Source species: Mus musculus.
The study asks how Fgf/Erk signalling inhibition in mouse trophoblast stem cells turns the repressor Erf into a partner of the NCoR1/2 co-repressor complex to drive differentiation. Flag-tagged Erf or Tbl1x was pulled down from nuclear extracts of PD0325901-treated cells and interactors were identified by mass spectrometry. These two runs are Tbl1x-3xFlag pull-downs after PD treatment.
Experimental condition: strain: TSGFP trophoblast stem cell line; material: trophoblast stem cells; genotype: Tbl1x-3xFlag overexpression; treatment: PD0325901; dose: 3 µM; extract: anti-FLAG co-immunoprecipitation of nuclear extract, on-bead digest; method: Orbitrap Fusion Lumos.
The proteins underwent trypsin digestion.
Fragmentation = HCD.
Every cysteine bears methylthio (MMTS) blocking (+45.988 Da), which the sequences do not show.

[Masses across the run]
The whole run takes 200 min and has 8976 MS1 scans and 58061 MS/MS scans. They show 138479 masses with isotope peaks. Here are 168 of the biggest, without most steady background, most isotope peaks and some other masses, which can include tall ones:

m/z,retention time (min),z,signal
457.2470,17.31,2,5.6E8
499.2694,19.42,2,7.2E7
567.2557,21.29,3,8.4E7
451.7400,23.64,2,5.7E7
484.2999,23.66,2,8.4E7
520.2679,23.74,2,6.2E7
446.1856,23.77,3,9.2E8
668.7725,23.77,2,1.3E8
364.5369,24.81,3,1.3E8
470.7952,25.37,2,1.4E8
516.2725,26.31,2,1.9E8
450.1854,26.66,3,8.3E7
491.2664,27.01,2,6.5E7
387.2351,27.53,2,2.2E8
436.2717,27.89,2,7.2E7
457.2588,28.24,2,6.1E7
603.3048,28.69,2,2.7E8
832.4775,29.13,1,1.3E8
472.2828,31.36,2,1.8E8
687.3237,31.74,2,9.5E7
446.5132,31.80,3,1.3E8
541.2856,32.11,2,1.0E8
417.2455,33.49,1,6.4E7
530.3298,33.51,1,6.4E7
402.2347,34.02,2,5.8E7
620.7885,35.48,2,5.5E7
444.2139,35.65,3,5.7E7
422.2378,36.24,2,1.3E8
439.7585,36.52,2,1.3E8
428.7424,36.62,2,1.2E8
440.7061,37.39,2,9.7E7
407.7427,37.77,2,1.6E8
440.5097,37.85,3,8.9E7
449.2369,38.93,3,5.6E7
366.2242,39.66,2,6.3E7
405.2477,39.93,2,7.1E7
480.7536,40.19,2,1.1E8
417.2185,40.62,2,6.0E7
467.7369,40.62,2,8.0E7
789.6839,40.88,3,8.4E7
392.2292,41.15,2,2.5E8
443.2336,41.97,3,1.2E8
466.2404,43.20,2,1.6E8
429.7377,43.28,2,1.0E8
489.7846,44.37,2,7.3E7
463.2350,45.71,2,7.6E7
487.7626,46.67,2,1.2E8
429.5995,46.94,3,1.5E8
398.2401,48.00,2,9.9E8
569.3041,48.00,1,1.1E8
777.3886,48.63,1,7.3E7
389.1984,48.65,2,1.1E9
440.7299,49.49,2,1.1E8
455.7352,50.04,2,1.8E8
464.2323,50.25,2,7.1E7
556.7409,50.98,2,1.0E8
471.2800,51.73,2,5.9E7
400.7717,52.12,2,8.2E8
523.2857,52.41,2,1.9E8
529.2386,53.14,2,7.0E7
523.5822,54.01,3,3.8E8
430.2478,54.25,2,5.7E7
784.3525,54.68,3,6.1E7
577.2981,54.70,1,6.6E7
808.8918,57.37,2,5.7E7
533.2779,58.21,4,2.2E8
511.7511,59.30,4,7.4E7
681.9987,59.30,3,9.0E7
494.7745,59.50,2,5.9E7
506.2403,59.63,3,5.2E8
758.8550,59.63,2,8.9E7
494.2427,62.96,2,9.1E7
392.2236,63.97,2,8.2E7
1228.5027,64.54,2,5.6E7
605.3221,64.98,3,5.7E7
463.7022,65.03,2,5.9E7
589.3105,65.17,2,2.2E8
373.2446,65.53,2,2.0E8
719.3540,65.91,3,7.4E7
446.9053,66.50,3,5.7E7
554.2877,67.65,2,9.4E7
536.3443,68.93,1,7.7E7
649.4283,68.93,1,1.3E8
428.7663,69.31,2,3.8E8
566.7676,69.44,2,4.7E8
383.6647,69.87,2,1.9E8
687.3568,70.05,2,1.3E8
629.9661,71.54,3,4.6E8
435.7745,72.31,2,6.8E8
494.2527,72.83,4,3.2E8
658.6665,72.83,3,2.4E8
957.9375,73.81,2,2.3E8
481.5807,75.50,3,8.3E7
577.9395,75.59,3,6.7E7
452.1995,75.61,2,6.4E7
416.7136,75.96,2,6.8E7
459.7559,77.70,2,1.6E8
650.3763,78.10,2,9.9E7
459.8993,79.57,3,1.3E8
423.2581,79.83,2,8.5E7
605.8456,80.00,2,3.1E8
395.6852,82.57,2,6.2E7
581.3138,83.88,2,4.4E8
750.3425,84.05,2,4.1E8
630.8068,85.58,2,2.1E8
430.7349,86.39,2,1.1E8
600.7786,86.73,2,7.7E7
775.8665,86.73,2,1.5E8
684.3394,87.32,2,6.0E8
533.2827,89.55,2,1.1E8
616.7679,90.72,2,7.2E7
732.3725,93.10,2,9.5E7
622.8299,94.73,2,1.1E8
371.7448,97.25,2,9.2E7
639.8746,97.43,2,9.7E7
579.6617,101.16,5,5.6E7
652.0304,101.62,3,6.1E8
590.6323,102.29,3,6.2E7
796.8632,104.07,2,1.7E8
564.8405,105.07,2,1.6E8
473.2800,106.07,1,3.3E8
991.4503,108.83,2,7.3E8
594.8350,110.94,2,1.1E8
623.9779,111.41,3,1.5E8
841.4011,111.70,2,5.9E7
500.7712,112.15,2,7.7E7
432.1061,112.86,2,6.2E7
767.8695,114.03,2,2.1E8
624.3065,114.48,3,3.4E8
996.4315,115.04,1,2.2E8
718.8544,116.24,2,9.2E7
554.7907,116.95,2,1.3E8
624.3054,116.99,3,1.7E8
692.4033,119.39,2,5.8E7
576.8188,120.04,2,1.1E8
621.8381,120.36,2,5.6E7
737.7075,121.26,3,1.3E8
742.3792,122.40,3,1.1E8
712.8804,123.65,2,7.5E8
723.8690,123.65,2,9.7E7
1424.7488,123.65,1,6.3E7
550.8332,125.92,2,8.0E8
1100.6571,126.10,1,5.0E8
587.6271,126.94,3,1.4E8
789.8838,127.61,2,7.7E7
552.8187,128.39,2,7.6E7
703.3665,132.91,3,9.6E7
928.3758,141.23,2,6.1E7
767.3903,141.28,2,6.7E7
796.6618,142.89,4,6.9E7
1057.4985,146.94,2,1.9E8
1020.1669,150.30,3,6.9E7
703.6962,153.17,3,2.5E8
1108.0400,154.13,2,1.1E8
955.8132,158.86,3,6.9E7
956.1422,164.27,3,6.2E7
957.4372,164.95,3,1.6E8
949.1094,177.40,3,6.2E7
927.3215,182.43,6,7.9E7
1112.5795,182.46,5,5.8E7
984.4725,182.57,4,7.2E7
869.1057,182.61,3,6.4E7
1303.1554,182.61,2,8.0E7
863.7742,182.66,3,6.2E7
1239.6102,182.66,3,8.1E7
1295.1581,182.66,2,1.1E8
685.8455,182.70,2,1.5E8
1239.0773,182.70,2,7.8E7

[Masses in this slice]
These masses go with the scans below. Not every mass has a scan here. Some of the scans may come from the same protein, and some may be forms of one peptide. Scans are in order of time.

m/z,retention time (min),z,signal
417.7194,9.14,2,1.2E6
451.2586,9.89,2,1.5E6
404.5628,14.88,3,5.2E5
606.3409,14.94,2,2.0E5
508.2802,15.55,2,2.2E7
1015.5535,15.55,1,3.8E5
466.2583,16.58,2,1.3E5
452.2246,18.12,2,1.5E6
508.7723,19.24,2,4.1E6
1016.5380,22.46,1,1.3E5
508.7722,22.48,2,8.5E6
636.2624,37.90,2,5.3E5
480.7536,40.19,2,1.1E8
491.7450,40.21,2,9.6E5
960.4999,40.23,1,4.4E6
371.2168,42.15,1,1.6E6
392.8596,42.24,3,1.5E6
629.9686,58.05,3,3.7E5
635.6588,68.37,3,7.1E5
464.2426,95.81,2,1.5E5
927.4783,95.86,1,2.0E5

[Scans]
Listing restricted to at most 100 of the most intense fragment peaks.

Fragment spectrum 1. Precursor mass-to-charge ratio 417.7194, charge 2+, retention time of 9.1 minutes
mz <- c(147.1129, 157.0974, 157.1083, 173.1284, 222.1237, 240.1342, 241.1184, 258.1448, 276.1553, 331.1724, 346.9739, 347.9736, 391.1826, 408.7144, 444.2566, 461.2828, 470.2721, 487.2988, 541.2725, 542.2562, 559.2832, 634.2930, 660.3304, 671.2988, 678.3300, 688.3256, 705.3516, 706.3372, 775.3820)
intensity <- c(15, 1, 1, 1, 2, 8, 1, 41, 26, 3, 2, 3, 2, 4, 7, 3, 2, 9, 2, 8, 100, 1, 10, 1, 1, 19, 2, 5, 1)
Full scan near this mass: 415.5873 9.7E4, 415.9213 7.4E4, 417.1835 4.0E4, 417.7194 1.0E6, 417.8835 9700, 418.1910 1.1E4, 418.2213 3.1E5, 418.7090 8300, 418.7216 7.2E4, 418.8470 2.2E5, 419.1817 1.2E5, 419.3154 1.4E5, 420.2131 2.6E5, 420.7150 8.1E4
Candidate: RSSLDEK
Chance of being right: 99%
Assigned peaks: b5 (559.2832) | y2-H2O (258.1448) | y2 (276.1553) | b6 (688.3256) | y1 (147.1129) | a6 (660.3304) | b5-NH3 (542.2562) | b4 (444.2566) | prec-H2O^2 (408.7144) | b3 (331.1724) | b5-H2O (541.2725) | y3 (391.1826) | y6 (678.3300) | b6-NH3 (671.2988)

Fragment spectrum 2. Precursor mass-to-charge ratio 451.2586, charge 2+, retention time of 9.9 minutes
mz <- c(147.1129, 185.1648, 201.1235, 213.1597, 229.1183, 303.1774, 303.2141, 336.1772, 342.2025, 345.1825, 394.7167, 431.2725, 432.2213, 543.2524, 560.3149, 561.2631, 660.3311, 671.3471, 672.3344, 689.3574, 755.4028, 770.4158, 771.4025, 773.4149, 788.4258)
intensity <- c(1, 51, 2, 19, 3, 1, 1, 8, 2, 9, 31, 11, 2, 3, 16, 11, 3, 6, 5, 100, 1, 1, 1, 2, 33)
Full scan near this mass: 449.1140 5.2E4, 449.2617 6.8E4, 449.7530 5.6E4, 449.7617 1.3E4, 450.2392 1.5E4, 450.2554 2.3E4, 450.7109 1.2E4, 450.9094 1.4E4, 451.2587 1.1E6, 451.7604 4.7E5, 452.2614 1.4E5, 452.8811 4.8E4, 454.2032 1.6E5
Candidate: IVEEQRK
Chance of being right: 99%
Assigned peaks: y5 (689.3574) | a2 (185.1648) | y6 (788.4258) | y6^2 (394.7167) | b2 (213.1597) | y4 (560.3149) | y3 (431.2725) | y5^2 (345.1825) | y5-H2O^2 (336.1772) | y5-H2O (671.3471) | y5-NH3 (672.3344) | int. EEQR (543.2524) | int. VE (229.1183) | int. VE-CO (201.1235) | b3 (342.2025) | y6-NH3 (771.4025) | y1 (147.1129) | y6-H2O (770.4158) | b6 (755.4028) | y2 (303.2141)

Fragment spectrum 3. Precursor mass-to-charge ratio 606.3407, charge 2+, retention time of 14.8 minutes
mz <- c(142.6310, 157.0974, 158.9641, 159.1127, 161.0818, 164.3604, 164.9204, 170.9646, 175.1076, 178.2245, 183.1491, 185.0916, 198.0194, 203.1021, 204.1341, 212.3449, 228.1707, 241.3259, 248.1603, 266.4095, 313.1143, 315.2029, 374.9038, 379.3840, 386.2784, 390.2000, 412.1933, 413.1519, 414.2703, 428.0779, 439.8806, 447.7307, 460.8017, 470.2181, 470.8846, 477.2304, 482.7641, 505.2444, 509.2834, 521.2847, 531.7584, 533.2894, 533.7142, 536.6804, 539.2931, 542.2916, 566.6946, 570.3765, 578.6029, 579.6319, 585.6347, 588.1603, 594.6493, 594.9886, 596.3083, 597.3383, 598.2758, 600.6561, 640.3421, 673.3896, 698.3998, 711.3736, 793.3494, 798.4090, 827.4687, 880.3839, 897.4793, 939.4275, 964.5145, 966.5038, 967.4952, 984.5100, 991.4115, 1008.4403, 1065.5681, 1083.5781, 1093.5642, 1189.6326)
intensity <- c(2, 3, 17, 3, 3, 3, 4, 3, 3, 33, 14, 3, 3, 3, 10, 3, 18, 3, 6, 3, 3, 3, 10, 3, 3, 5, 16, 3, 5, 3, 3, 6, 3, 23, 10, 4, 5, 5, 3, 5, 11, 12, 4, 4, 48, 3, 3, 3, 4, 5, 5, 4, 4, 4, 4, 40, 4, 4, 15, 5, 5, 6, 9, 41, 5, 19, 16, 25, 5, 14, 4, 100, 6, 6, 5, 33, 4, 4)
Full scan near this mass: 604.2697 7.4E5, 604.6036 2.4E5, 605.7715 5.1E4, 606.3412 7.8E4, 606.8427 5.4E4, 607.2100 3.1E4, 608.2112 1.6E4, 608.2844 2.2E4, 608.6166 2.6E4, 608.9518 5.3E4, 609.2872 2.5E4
Candidate: KVSVSATPGHTK
Chance of being right: 99%
Assigned peaks: y10 (984.5100) | y5 (539.2931) | y8 (798.4090) | prec-H2O^2 (597.3383) | y11 (1083.5781) | b2 (228.1707) | y9 (897.4793) | y6 (640.3421) | y10-H2O (966.5038) | b11^2 (533.2894) | y7 (711.3736) | y2 (248.1603) | y5-H2O (521.2847) | b9 (827.4687) | b10 (964.5145) | b7 (673.3896) | b10^2 (482.7641) | b4 (414.2703) | b11 (1065.5681) | b3 (315.2029) | y11^2 (542.2916) | a4 (386.2784)

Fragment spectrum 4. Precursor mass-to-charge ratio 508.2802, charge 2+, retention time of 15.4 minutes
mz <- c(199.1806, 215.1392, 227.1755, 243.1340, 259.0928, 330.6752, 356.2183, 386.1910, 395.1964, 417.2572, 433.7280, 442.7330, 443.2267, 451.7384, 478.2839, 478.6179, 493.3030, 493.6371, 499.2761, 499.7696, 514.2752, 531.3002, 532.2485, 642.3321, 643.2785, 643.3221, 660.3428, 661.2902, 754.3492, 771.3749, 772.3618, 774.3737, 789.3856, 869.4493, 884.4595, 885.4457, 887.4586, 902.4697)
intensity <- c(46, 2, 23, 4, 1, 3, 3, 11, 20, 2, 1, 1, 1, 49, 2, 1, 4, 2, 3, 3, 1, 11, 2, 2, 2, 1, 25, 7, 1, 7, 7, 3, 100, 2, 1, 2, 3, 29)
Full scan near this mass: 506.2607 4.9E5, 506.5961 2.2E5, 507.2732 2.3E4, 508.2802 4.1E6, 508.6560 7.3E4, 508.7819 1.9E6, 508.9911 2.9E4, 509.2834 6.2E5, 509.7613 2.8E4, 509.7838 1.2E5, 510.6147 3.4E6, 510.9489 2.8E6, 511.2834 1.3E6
Candidate: ILEENNRK
Chance of being right: 99%
Assigned peaks: y6 (789.3856) | y7^2 (451.7384) | a2 (199.1806) | y7 (902.4697) | y5 (660.3428) | b2 (227.1755) | y6^2 (395.1964) | y4 (531.3002) | y6-H2O^2 (386.1910) | y6-NH3 (772.3618) | y6-H2O (771.3749) | int. LE (243.1340) | b3 (356.2183) | prec-NH3^2 (499.7696) | y5^2 (330.6752) | prec-H2O^2 (499.2761) | y7-NH3 (885.4457) | int. LE-CO (215.1392) | y3 (417.2572) | y5-H2O (642.3321) | b7 (869.4493) | y7-NH3^2 (443.2267) | y5-NH3 (643.3221) | y7-H2O (884.4595) | y7-H2O^2 (442.7330) | y4-NH3 (514.2752) | int. EE (259.0928)

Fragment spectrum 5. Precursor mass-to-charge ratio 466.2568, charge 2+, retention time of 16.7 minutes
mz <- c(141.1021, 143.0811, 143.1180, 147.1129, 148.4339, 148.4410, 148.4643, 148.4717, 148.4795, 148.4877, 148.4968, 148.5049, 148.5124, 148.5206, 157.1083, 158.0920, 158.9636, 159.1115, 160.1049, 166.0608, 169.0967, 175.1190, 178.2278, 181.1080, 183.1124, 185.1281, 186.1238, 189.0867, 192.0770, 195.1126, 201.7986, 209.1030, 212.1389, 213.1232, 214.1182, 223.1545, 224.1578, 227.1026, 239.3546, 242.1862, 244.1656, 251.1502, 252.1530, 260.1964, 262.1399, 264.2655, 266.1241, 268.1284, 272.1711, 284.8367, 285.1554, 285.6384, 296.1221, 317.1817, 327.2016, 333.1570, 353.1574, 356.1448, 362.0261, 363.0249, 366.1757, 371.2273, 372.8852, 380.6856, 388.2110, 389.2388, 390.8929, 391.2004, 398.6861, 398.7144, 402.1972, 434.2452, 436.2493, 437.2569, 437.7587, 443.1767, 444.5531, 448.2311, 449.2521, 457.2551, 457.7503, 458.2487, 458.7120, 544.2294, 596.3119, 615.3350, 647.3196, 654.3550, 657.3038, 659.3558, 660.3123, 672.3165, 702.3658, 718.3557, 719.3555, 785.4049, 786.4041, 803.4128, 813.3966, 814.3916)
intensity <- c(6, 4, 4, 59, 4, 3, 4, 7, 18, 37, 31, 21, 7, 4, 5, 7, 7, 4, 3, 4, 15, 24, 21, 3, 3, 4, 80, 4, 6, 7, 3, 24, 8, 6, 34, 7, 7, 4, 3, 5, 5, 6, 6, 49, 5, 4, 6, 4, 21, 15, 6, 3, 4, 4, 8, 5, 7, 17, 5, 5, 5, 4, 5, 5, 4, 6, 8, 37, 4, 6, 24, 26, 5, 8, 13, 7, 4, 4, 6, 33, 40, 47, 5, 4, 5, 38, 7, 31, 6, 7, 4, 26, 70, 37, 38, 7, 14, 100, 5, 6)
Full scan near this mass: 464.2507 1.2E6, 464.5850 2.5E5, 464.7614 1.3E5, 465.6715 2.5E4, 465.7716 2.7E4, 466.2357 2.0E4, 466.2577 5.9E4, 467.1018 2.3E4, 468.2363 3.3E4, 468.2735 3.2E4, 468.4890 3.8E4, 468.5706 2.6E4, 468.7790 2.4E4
Candidate: KTSPEELK
Chance of being right: 98%
Assigned peaks: y7 (803.4128) | y6 (702.3658) | y1 (147.1129) | y2 (260.1964) | y5 (615.3350) | prec-H2O^2 (457.2551) | b6 (672.3165) | int. PEE (356.1448) | b2-H2O (212.1389) | int. SPEE (443.1767) | b7 (785.4049) | b2-NH3 (213.1232) | y3 (389.2388) | y2-H2O (242.1862) | y3-H2O (371.2273) | b3 (317.1817)

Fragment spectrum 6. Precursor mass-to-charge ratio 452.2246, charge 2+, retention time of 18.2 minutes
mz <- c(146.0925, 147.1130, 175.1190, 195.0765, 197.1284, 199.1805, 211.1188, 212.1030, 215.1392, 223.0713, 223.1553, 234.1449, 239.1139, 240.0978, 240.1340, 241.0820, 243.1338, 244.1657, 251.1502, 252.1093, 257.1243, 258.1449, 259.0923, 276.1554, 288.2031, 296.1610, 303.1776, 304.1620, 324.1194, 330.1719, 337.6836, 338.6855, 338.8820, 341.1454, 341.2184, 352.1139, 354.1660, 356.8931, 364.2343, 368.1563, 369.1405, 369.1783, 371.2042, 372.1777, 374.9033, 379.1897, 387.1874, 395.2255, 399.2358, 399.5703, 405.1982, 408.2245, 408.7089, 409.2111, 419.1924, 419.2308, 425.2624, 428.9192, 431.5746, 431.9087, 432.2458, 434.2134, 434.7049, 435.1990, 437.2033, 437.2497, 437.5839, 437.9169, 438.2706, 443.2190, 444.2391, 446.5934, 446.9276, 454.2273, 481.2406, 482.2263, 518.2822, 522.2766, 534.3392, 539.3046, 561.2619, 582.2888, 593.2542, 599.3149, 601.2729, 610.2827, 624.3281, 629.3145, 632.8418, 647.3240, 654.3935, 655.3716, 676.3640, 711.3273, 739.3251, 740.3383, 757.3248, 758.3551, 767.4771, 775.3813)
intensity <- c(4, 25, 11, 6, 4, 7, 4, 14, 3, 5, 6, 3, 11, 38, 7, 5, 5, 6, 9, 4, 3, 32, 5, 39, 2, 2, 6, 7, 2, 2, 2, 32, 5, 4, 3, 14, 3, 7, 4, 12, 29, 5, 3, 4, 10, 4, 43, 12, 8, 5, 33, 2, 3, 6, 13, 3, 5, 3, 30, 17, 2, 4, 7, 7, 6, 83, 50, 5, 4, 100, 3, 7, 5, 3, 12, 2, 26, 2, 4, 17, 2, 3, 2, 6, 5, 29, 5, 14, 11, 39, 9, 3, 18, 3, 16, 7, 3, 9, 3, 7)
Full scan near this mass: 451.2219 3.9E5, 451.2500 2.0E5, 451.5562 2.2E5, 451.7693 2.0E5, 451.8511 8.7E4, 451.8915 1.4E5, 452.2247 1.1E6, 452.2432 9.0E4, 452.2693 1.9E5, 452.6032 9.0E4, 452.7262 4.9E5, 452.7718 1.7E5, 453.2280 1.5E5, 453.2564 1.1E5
Candidate: QQEIEEK
Chance of being right: 99%
Assigned peaks: prec-H2O^2 (443.2190) | y3-H2O (387.1874) | y2 (276.1554) | y5 (647.3240) | b2-NH3 (240.0978) | y3 (405.1982) | y2-H2O (258.1449) | b5-H2O (610.2827) | b3-NH3 (369.1405) | y4 (518.2822) | y1 (147.1130) | b6-H2O (739.3251) | y5-H2O (629.3145) | b4-H2O (481.2406) | b3-H2O (368.1563) | b2-H2O (239.1139) | y6-NH3 (758.3551) | y6 (775.3813) | int. EE-H2O (241.0820) | int. EI (243.1338) | int. EE (259.0923) | int. EIE (372.1777) | y6-H2O^2 (379.1897) | int. EI-CO (215.1392) | int. EIE-H2O (354.1660) | b2 (257.1243) | b4-NH3 (482.2263)

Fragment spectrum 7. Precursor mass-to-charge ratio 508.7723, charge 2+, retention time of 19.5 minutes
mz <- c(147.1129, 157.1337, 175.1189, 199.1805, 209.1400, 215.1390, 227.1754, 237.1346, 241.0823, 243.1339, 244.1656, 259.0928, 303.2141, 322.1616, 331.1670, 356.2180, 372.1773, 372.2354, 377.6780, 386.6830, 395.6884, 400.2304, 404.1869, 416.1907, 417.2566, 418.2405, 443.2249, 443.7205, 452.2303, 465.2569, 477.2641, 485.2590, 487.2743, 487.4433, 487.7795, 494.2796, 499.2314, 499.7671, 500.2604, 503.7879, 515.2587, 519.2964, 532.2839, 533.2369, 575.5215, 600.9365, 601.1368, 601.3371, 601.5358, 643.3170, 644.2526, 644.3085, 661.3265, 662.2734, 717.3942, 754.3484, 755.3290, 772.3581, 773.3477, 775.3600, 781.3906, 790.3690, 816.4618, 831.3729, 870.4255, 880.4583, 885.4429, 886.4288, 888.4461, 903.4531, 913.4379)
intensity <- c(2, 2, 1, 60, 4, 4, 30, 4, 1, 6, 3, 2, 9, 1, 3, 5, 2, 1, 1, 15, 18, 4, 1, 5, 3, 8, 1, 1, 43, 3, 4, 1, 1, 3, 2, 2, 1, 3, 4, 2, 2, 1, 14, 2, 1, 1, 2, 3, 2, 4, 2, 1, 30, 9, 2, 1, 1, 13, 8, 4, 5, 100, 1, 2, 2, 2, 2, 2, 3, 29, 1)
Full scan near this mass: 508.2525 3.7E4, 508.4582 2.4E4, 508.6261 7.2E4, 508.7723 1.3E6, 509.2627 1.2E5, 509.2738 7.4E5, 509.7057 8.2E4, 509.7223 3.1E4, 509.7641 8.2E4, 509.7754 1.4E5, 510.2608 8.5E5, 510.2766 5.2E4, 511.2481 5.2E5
Compared with scan 4, this peptide measures about 0.98 Da heavier. The peaks in common include that scan's b2 and b3. Moved by the same mass, divided by the ion's charge: that scan's b7 to 870.4255, y3 to 418.2405, y4 to 532.2839, y5 to 661.3265, y5^2 to 331.1670.
Candidate: ILEENN(+0.98)RK
Chance of being right: 65%
Not ruled out: ILEEN(+0.98)NRK [30%]
The doubt is over which residue is modified.
Assigned peaks for the leading candidate: y6 (790.3690) | a2 (199.1805) | y7^2 (452.2303) | y5 (661.3265) | b2 (227.1754) | y7 (903.4531) | y6^2 (395.6884) | y6-H2O^2 (386.6830) | y4 (532.2839) | y6-H2O (772.3581) | y2 (303.2141) | y6-NH3 (773.3477) | y3 (418.2405) | int. LE (243.1339) | b3 (356.2180) | prec-NH3^2 (500.2604) | y5-H2O (643.3170) | y3-H2O (400.2304) | int. LE-CO (215.1390) | prec-H2O^2 (499.7671) | y5^2 (331.1670) | y7-NH3 (886.4288) | y7-H2O (885.4429) | int. EE (259.0928) | y1 (147.1129) | int. LEE (372.1773) | y4-NH3 (515.2587) | b7 (870.4255) | y7-H2O^2 (443.2249) | y7-NH3^2 (443.7205) | int. EE-H2O (241.0823) | y5-H2O^2 (322.1616) | b4 (485.2590)

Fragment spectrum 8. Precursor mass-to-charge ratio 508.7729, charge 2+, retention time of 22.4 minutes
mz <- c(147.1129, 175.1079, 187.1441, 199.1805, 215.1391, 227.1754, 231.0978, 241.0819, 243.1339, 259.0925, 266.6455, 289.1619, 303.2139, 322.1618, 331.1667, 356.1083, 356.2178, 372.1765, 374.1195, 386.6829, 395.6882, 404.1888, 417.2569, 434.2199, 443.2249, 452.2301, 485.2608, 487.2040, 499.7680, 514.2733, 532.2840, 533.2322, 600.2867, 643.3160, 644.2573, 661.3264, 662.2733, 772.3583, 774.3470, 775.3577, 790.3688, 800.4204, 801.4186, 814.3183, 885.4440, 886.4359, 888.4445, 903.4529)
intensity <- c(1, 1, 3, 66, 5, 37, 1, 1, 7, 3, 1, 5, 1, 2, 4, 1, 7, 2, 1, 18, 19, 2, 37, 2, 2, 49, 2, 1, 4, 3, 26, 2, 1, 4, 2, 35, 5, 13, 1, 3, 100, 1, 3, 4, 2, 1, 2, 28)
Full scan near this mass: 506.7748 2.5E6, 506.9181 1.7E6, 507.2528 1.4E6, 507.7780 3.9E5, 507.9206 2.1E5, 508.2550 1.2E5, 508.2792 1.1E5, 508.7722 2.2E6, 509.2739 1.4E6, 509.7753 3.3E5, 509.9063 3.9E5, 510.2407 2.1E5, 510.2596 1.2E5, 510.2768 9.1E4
Compared with scan 4, the neutral mass is about 0.99 Da heavier. Recurring here: scan 4's b2, b3 and y3. Shifted by that mass, divided by the ion's charge: that scan's y4 to 532.2840, y5 to 661.3264, y5^2 to 331.1667, y6 to 790.3688, y6^2 to 395.6882.
Candidate: ILEEN(+0.98)NRK
Chance of being right: 99%
Assigned peaks: y6 (790.3688) | a2 (199.1805) | y7^2 (452.2301) | b2 (227.1754) | y3 (417.2569) | y5 (661.3264) | y7 (903.4529) | y4 (532.2840) | y6^2 (395.6882) | y6-H2O^2 (386.6829) | y6-H2O (772.3583) | b3 (356.2178) | int. LE (243.1339) | int. LE-CO (215.1391) | prec-H2O^2 (499.7680) | y5-H2O (643.3160) | y5^2 (331.1667) | y4-H2O (514.2733) | int. EE (259.0925) | y7-H2O (885.4440) | y7-H2O^2 (443.2249) | int. LEE (372.1765) | b4 (485.2608) | y5-H2O^2 (322.1618) | y4^2 (266.6455) | y2 (303.2139) | y1 (147.1129) | b5 (600.2867) | int. EE-H2O (241.0819) | int. EEN(+0.98) (374.1195) | int. EEN(+0.98)-H2O (356.1083) | int. EE-CO (231.0978) | int. LEEN(+0.98) (487.2040)

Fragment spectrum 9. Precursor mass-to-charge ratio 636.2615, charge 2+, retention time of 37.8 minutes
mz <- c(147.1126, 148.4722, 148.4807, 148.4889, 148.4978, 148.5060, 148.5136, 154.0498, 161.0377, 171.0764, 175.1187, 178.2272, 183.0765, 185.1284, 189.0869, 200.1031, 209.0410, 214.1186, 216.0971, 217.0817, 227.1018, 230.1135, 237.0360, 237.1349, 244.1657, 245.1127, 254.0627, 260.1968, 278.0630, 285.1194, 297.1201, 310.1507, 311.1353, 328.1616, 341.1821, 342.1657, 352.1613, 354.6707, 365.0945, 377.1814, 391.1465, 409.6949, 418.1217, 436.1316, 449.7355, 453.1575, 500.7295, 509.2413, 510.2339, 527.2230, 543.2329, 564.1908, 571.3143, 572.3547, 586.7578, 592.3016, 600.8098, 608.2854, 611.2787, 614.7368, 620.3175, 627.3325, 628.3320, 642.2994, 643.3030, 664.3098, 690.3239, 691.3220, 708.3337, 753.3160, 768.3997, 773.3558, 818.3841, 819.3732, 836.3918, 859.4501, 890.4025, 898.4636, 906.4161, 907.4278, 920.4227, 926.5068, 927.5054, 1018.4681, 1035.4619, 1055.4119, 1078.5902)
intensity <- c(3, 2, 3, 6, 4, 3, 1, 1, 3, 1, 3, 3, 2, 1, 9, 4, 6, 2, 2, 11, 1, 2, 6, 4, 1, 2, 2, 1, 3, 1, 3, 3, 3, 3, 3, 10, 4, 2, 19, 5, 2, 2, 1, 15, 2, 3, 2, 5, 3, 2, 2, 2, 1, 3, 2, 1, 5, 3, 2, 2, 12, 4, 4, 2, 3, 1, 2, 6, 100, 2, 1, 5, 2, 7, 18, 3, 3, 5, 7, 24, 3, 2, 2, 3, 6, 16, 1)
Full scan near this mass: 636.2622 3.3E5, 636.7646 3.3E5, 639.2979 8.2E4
Candidate: SCQAQPTTM(+31.99)AR
Chance of being right: 90%
Assigned peaks: y6 (708.3337) | y8 (907.4278) | b3 (365.0945) | y7 (836.3918) | b4 (436.1316) | y7-NH3 (819.3732) | a2 (209.0410) | b2 (237.0360) | y9-H2O^2 (509.2413) | int. QA (200.1031) | y1 (175.1187) | y4 (510.2339) | y9-NH3 (1018.4681) | int. QAQ (328.1616) | y8-NH3 (890.4025) | int. CQ (278.0630) | y7-H2O (818.3841) | y7-H2O^2 (409.6949) | b5 (564.1908) | y6^2 (354.6707) | y6-H2O (690.3239) | y5 (611.2787) | b4-H2O (418.1217)

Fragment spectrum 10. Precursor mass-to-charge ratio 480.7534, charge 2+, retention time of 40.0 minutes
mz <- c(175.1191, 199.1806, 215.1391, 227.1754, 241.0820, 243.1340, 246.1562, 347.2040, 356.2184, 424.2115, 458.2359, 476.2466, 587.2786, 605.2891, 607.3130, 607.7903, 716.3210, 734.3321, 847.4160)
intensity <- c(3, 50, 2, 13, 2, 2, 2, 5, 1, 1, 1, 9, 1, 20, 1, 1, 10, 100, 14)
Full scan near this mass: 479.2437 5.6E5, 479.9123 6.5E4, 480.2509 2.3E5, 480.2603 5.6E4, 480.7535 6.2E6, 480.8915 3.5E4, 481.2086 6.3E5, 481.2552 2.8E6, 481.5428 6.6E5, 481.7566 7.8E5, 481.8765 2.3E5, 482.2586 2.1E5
Candidate: LIEEETAR
Chance of being right: 99%
Assigned peaks: y6 (734.3321) | a2 (199.1806) | y5 (605.2891) | y7 (847.4160) | b2 (227.1754) | y6-H2O (716.3210) | y4 (476.2466) | y3 (347.2040) | y1 (175.1191) | int. IE (243.1340) | y2 (246.1562) | int. IE-CO (215.1391) | y5-H2O (587.2786) | y7^2 (424.2115) | b3 (356.2184) | y4-H2O (458.2359)

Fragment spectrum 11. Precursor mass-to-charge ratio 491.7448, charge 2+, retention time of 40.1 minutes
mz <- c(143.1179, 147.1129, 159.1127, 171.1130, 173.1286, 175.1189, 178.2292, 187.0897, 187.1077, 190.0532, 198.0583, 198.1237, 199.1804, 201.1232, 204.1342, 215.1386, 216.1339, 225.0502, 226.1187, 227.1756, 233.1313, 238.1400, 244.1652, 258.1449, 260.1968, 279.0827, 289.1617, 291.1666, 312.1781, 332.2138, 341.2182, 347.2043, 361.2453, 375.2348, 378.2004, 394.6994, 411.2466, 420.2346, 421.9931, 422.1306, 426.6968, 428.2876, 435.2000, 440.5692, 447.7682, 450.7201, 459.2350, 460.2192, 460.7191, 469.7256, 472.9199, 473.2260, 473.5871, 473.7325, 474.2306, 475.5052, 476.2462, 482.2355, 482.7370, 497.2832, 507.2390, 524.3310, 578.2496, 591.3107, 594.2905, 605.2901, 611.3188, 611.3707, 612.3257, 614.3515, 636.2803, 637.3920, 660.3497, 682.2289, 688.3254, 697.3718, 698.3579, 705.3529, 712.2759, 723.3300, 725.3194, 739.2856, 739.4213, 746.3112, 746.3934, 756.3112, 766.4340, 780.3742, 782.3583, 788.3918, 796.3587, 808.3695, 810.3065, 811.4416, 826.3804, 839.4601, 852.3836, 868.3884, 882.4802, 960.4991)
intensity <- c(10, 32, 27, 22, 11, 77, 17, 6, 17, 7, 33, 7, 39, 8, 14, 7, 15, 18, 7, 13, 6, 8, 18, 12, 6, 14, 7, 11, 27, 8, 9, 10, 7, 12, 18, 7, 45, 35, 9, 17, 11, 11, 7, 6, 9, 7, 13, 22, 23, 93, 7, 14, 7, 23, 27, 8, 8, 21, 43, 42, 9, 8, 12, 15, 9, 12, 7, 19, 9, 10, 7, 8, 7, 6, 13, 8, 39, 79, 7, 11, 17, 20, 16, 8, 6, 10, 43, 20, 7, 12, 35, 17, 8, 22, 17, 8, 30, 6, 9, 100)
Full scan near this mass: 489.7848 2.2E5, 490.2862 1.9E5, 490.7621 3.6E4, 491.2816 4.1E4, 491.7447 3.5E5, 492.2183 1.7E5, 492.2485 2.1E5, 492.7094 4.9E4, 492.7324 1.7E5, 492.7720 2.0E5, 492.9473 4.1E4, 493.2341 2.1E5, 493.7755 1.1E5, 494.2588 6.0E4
Compared with scan 10, this peptide measures about 21.98 Da heavier. The peaks in common include scan 10's b2, y1, y3, y4 and y5. Moved by the same mass, divided by the ion's charge: that scan's b3 to 378.2004, y6 to 756.3112, y7^2 to 435.2000.
Candidate: LIEEETAR, carrying a sodium ion in place of a proton (+21.982 Da) at an undetermined site
Chance of being right: 75%
Assigned peaks: y1 (175.1189) | prec-H2O^2 (482.7370) | a2 (199.1804) | a7 (780.3742) | y6-NH3 (739.2856) | b3 (378.2004) | b7 (808.3695) | b2 (227.1756) | y5 (605.2901) | y6 (756.3112) | y3 (347.2043) | b4 (507.2390) | y4 (476.2462) | b5 (636.2803) | y7^2 (435.2000)

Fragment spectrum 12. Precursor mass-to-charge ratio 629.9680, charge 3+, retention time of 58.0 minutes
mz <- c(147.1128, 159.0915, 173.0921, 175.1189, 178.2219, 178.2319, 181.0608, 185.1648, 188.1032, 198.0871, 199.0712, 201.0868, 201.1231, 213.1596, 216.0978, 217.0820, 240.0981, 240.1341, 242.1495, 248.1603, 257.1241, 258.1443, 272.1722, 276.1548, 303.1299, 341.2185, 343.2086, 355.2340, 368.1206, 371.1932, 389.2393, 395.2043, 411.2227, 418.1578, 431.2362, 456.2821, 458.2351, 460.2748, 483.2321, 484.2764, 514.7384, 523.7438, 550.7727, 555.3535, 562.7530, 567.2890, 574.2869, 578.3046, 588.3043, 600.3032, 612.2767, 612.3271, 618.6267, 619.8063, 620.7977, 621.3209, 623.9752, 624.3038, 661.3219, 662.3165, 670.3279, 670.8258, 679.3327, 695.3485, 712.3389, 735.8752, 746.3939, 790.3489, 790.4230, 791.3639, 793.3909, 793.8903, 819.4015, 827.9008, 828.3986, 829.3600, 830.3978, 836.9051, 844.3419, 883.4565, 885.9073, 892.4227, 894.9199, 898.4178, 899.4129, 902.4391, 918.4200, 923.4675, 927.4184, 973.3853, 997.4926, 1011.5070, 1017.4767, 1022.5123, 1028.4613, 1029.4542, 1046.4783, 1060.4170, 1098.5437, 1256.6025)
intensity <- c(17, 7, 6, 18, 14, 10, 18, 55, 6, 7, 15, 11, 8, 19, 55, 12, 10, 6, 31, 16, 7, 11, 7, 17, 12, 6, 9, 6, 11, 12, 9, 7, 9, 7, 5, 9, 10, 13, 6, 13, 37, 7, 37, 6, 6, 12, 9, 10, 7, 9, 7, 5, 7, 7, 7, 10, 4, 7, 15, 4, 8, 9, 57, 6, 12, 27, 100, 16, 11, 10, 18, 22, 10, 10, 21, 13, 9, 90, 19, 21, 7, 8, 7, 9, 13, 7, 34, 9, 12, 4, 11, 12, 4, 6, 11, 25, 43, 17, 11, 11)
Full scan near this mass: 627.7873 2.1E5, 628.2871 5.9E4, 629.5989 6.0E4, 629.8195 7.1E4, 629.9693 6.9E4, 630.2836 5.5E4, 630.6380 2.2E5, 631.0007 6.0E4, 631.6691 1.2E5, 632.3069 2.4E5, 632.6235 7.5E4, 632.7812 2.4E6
Candidate: SQSDLTGTTNHPAFQQR
Chance of being right: 99%
Assigned peaks: y6 (746.3939) | y15^2 (836.9051) | y12^2 (679.3327) | b2 (216.0978) | y13^2 (735.8752) | y14^2 isotope (793.8903) | y7 (883.4565) | y15-NH3^2 (828.3986) | y14^2 (793.3909) | y1 (175.1189) | b2-NH3 (199.0712) | b3 (303.1299) | y9 (1098.5437) | y11 (1256.6025) | y8 (997.4926) | y15-H2O^2 (827.9008) | y4 (578.3046) | y12-NH3^2 (670.8258) | y10^2 (600.3032) | y12-H2O^2 (670.3279) | y16-NH3^2 (892.4227) | b4 (418.1578) | b2-H2O (198.0871) | y11-H2O^2 (619.8063) | b11-H2O^2 (562.7530) | a2 (188.1032) | y3 (431.2362)
Further peaks fit a co-eluting peptide: VIQQESYTYK, charge 2, m/z 629.82; its peaks: y1 (147.1128) | b2 (213.1596) | b3 (341.2185) | y3 (411.2227) | y4 (574.2869) | y5 (661.3219) | y7 (918.4200) | y8 (1046.4783)

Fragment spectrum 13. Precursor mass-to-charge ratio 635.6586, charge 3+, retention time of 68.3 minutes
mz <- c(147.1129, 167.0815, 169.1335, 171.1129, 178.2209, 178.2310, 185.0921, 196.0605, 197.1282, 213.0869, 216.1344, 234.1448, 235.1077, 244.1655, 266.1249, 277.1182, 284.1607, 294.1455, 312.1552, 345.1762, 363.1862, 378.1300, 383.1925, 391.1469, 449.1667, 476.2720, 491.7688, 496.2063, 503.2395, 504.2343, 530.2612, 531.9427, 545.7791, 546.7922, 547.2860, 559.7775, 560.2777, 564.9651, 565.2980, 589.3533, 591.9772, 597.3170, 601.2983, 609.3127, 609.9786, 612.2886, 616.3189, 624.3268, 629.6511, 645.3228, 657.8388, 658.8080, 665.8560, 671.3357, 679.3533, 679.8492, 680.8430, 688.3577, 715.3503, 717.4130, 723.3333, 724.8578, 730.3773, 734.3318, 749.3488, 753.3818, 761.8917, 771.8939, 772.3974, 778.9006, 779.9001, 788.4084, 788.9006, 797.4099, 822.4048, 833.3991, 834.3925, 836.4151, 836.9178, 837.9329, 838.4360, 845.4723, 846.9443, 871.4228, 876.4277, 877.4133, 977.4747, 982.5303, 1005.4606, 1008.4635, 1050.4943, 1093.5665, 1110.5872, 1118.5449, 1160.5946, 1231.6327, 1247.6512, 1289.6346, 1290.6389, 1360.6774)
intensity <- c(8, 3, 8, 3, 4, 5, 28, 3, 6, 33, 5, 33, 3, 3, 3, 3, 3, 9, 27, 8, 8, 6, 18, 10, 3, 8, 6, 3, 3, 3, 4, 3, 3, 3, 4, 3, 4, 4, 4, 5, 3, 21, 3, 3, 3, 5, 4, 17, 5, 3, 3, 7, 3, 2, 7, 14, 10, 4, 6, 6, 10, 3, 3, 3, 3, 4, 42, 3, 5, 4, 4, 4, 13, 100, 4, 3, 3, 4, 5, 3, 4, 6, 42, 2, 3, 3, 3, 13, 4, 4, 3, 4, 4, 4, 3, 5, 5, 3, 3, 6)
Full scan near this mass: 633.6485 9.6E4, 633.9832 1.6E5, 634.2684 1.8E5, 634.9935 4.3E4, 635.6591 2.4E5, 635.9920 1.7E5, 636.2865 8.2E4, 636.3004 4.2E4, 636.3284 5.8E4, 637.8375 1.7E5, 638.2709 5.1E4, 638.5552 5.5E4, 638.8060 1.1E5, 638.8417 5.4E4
Candidate: DPVAFQHQHQQLLESK
Chance of being right: 99%
Assigned peaks: y13^2 (797.4099) | y14^2 (846.9443) | y12^2 (761.8917) | b2 (213.0869) | y2 (234.1448) | a2 (185.0921) | b3 (312.1552) | y15^3 (597.3170) | b4 (383.1925) | y10^2 (624.3268) | y11-NH3^2 (679.8492) | y13-NH3^2 (788.9006) | y8 (982.5303) | b3-H2O (294.1455) | y1 (147.1129) | y4 (476.2720) | y3-H2O (345.1762) | int. PV-CO (169.1335) | y3 (363.1862) | y11-H2O^2 (679.3533) | b11^2 (658.8080) | y6 (717.4130) | int. PV (197.1282) | y8^2 (491.7688) | b12^2 (715.3503) | y7 (845.4723) | prec-H2O^3 (629.6511) | b14^2 isotope (836.9178) | y10 (1247.6512) | y5 (589.3533) | y2-H2O (216.1344) | b13^2 isotope (772.3974) | y13-H2O^2 (788.4084) | y9-NH3^2 (547.2860) | y14^3 isotope (565.2980) | y9 (1110.5872) | b5 (530.2612) | y12-NH3^2 (753.3818) | y14-NH3^2 (838.4360) | y11^2 (688.3577) | b14^2 (836.4151) | y9-NH3 (1093.5665) | y14^3 (564.9651) | int. VA (171.1129) | int. QH (266.1249) | a3 (284.1607) | y13^3 (531.9427) | y9-H2O^2 (546.7922) | b13^2 (771.8939) | y14-H2O^2 (837.9329) | b15-NH3^2 (871.4228)

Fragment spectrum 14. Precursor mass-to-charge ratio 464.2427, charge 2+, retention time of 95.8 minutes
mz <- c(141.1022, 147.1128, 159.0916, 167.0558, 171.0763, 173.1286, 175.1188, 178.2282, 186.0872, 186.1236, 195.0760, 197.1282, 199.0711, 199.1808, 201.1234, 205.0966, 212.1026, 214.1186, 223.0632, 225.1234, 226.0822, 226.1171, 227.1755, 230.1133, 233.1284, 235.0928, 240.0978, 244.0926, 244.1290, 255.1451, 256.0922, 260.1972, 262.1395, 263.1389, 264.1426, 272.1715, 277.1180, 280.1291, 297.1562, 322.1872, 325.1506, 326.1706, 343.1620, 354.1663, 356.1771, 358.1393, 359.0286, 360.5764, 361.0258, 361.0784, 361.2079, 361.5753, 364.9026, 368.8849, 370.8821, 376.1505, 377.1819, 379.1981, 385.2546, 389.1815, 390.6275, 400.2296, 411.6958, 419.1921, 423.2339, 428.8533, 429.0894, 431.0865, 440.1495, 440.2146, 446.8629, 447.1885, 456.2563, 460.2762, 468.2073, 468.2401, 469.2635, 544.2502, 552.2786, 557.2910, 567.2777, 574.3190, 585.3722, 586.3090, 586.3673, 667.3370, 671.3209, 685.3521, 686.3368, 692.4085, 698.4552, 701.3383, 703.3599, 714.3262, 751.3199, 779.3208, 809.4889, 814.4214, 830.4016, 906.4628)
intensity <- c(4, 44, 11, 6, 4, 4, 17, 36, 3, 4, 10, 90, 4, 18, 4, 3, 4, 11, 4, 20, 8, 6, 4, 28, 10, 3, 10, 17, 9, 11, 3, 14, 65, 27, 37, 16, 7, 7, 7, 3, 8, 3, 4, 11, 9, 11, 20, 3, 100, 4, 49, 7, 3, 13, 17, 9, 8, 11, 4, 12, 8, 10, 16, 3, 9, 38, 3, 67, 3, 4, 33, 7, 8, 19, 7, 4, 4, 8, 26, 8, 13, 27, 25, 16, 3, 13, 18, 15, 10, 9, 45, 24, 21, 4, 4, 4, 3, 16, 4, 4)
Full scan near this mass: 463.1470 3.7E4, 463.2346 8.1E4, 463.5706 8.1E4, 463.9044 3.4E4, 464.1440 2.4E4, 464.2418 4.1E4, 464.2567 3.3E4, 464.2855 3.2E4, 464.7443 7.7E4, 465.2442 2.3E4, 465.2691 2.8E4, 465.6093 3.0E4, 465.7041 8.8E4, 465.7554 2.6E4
Candidate: (-17.03)-QIENVVDK
Chance of being right: 99%
Assigned peaks: a2 (197.1282) | y2 (262.1395) | y3 (361.2079) | y1 (147.1128) | y5 (574.3190) | y6 (703.3599) | b2 (225.1234) | y4 (460.2762) | y6-H2O (685.3521) | b5 (567.2777) | b3 (354.1663) | y6-NH3 (686.3368) | y2-H2O (244.1290) | y5-NH3 (557.2910) | int. ENV-H2O (325.1506) | b4 (468.2073) | a4 (440.2146) | int. ENV (343.1620) | a3 (326.1706)

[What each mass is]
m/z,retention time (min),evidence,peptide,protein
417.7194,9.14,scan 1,RSSLDEK,Arglu1
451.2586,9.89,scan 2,IVEEQRK,Arglu1 (or a close relative)
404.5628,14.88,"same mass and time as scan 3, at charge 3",KVSVSATPGHTK,Lsg1
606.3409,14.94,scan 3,KVSVSATPGHTK,Lsg1
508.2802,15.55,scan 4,ILEENNRK,Arglu1
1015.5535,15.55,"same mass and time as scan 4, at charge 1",ILEENNRK,Arglu1
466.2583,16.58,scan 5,KTSPEELK,Lsg1
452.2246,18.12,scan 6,QQEIEEK,Arglu1 (or a close relative)
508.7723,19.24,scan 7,ILEENN(+0.98)RK (site uncertain),Arglu1
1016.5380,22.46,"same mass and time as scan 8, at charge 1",ILEEN(+0.98)NRK,Arglu1
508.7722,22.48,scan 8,ILEEN(+0.98)NRK,Arglu1
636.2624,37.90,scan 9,SCQAQPTTM(+31.99)AR,"CSN3 of Bos taurus, a contaminant"
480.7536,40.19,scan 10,LIEEETAR,Arglu1
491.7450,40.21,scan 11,LIEEETAR + a sodium ion in place of a proton (+21.982 Da) (site open) (uncertain),"Arglu1, if the peptide is right"
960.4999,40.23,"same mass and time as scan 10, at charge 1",LIEEETAR,Arglu1
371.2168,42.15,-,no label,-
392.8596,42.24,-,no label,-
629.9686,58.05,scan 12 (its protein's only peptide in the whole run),SQSDLTGTTNHPAFQQR,Kat6b (rests on one peptide)
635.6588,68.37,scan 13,DPVAFQHQHQQLLESK,Lsg1
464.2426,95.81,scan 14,(-17.03)-QIENVVDK,Lsg1
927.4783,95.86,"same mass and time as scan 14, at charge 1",(-17.03)-QIENVVDK,Lsg1

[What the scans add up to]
- Scans 1, 2, 4, 6, 7, 8 and 10: 5 peptides of Arginine and glutamate-rich protein 1 (Arglu1, Q3UL36). These scans cover residues 90-96, 116-130, 202-209 and 224-230 of its 271 residues. 2 of the peptides could also come from a close relative. Scan 11 may belong here too.
- Scans 3, 5, 13 and 14: 4 peptides of Large subunit GTPase 1 homolog (Lsg1, Q3UM18). These scans cover residues 122-129, 397-408, 540-555 and 573-580 of its 644 residues.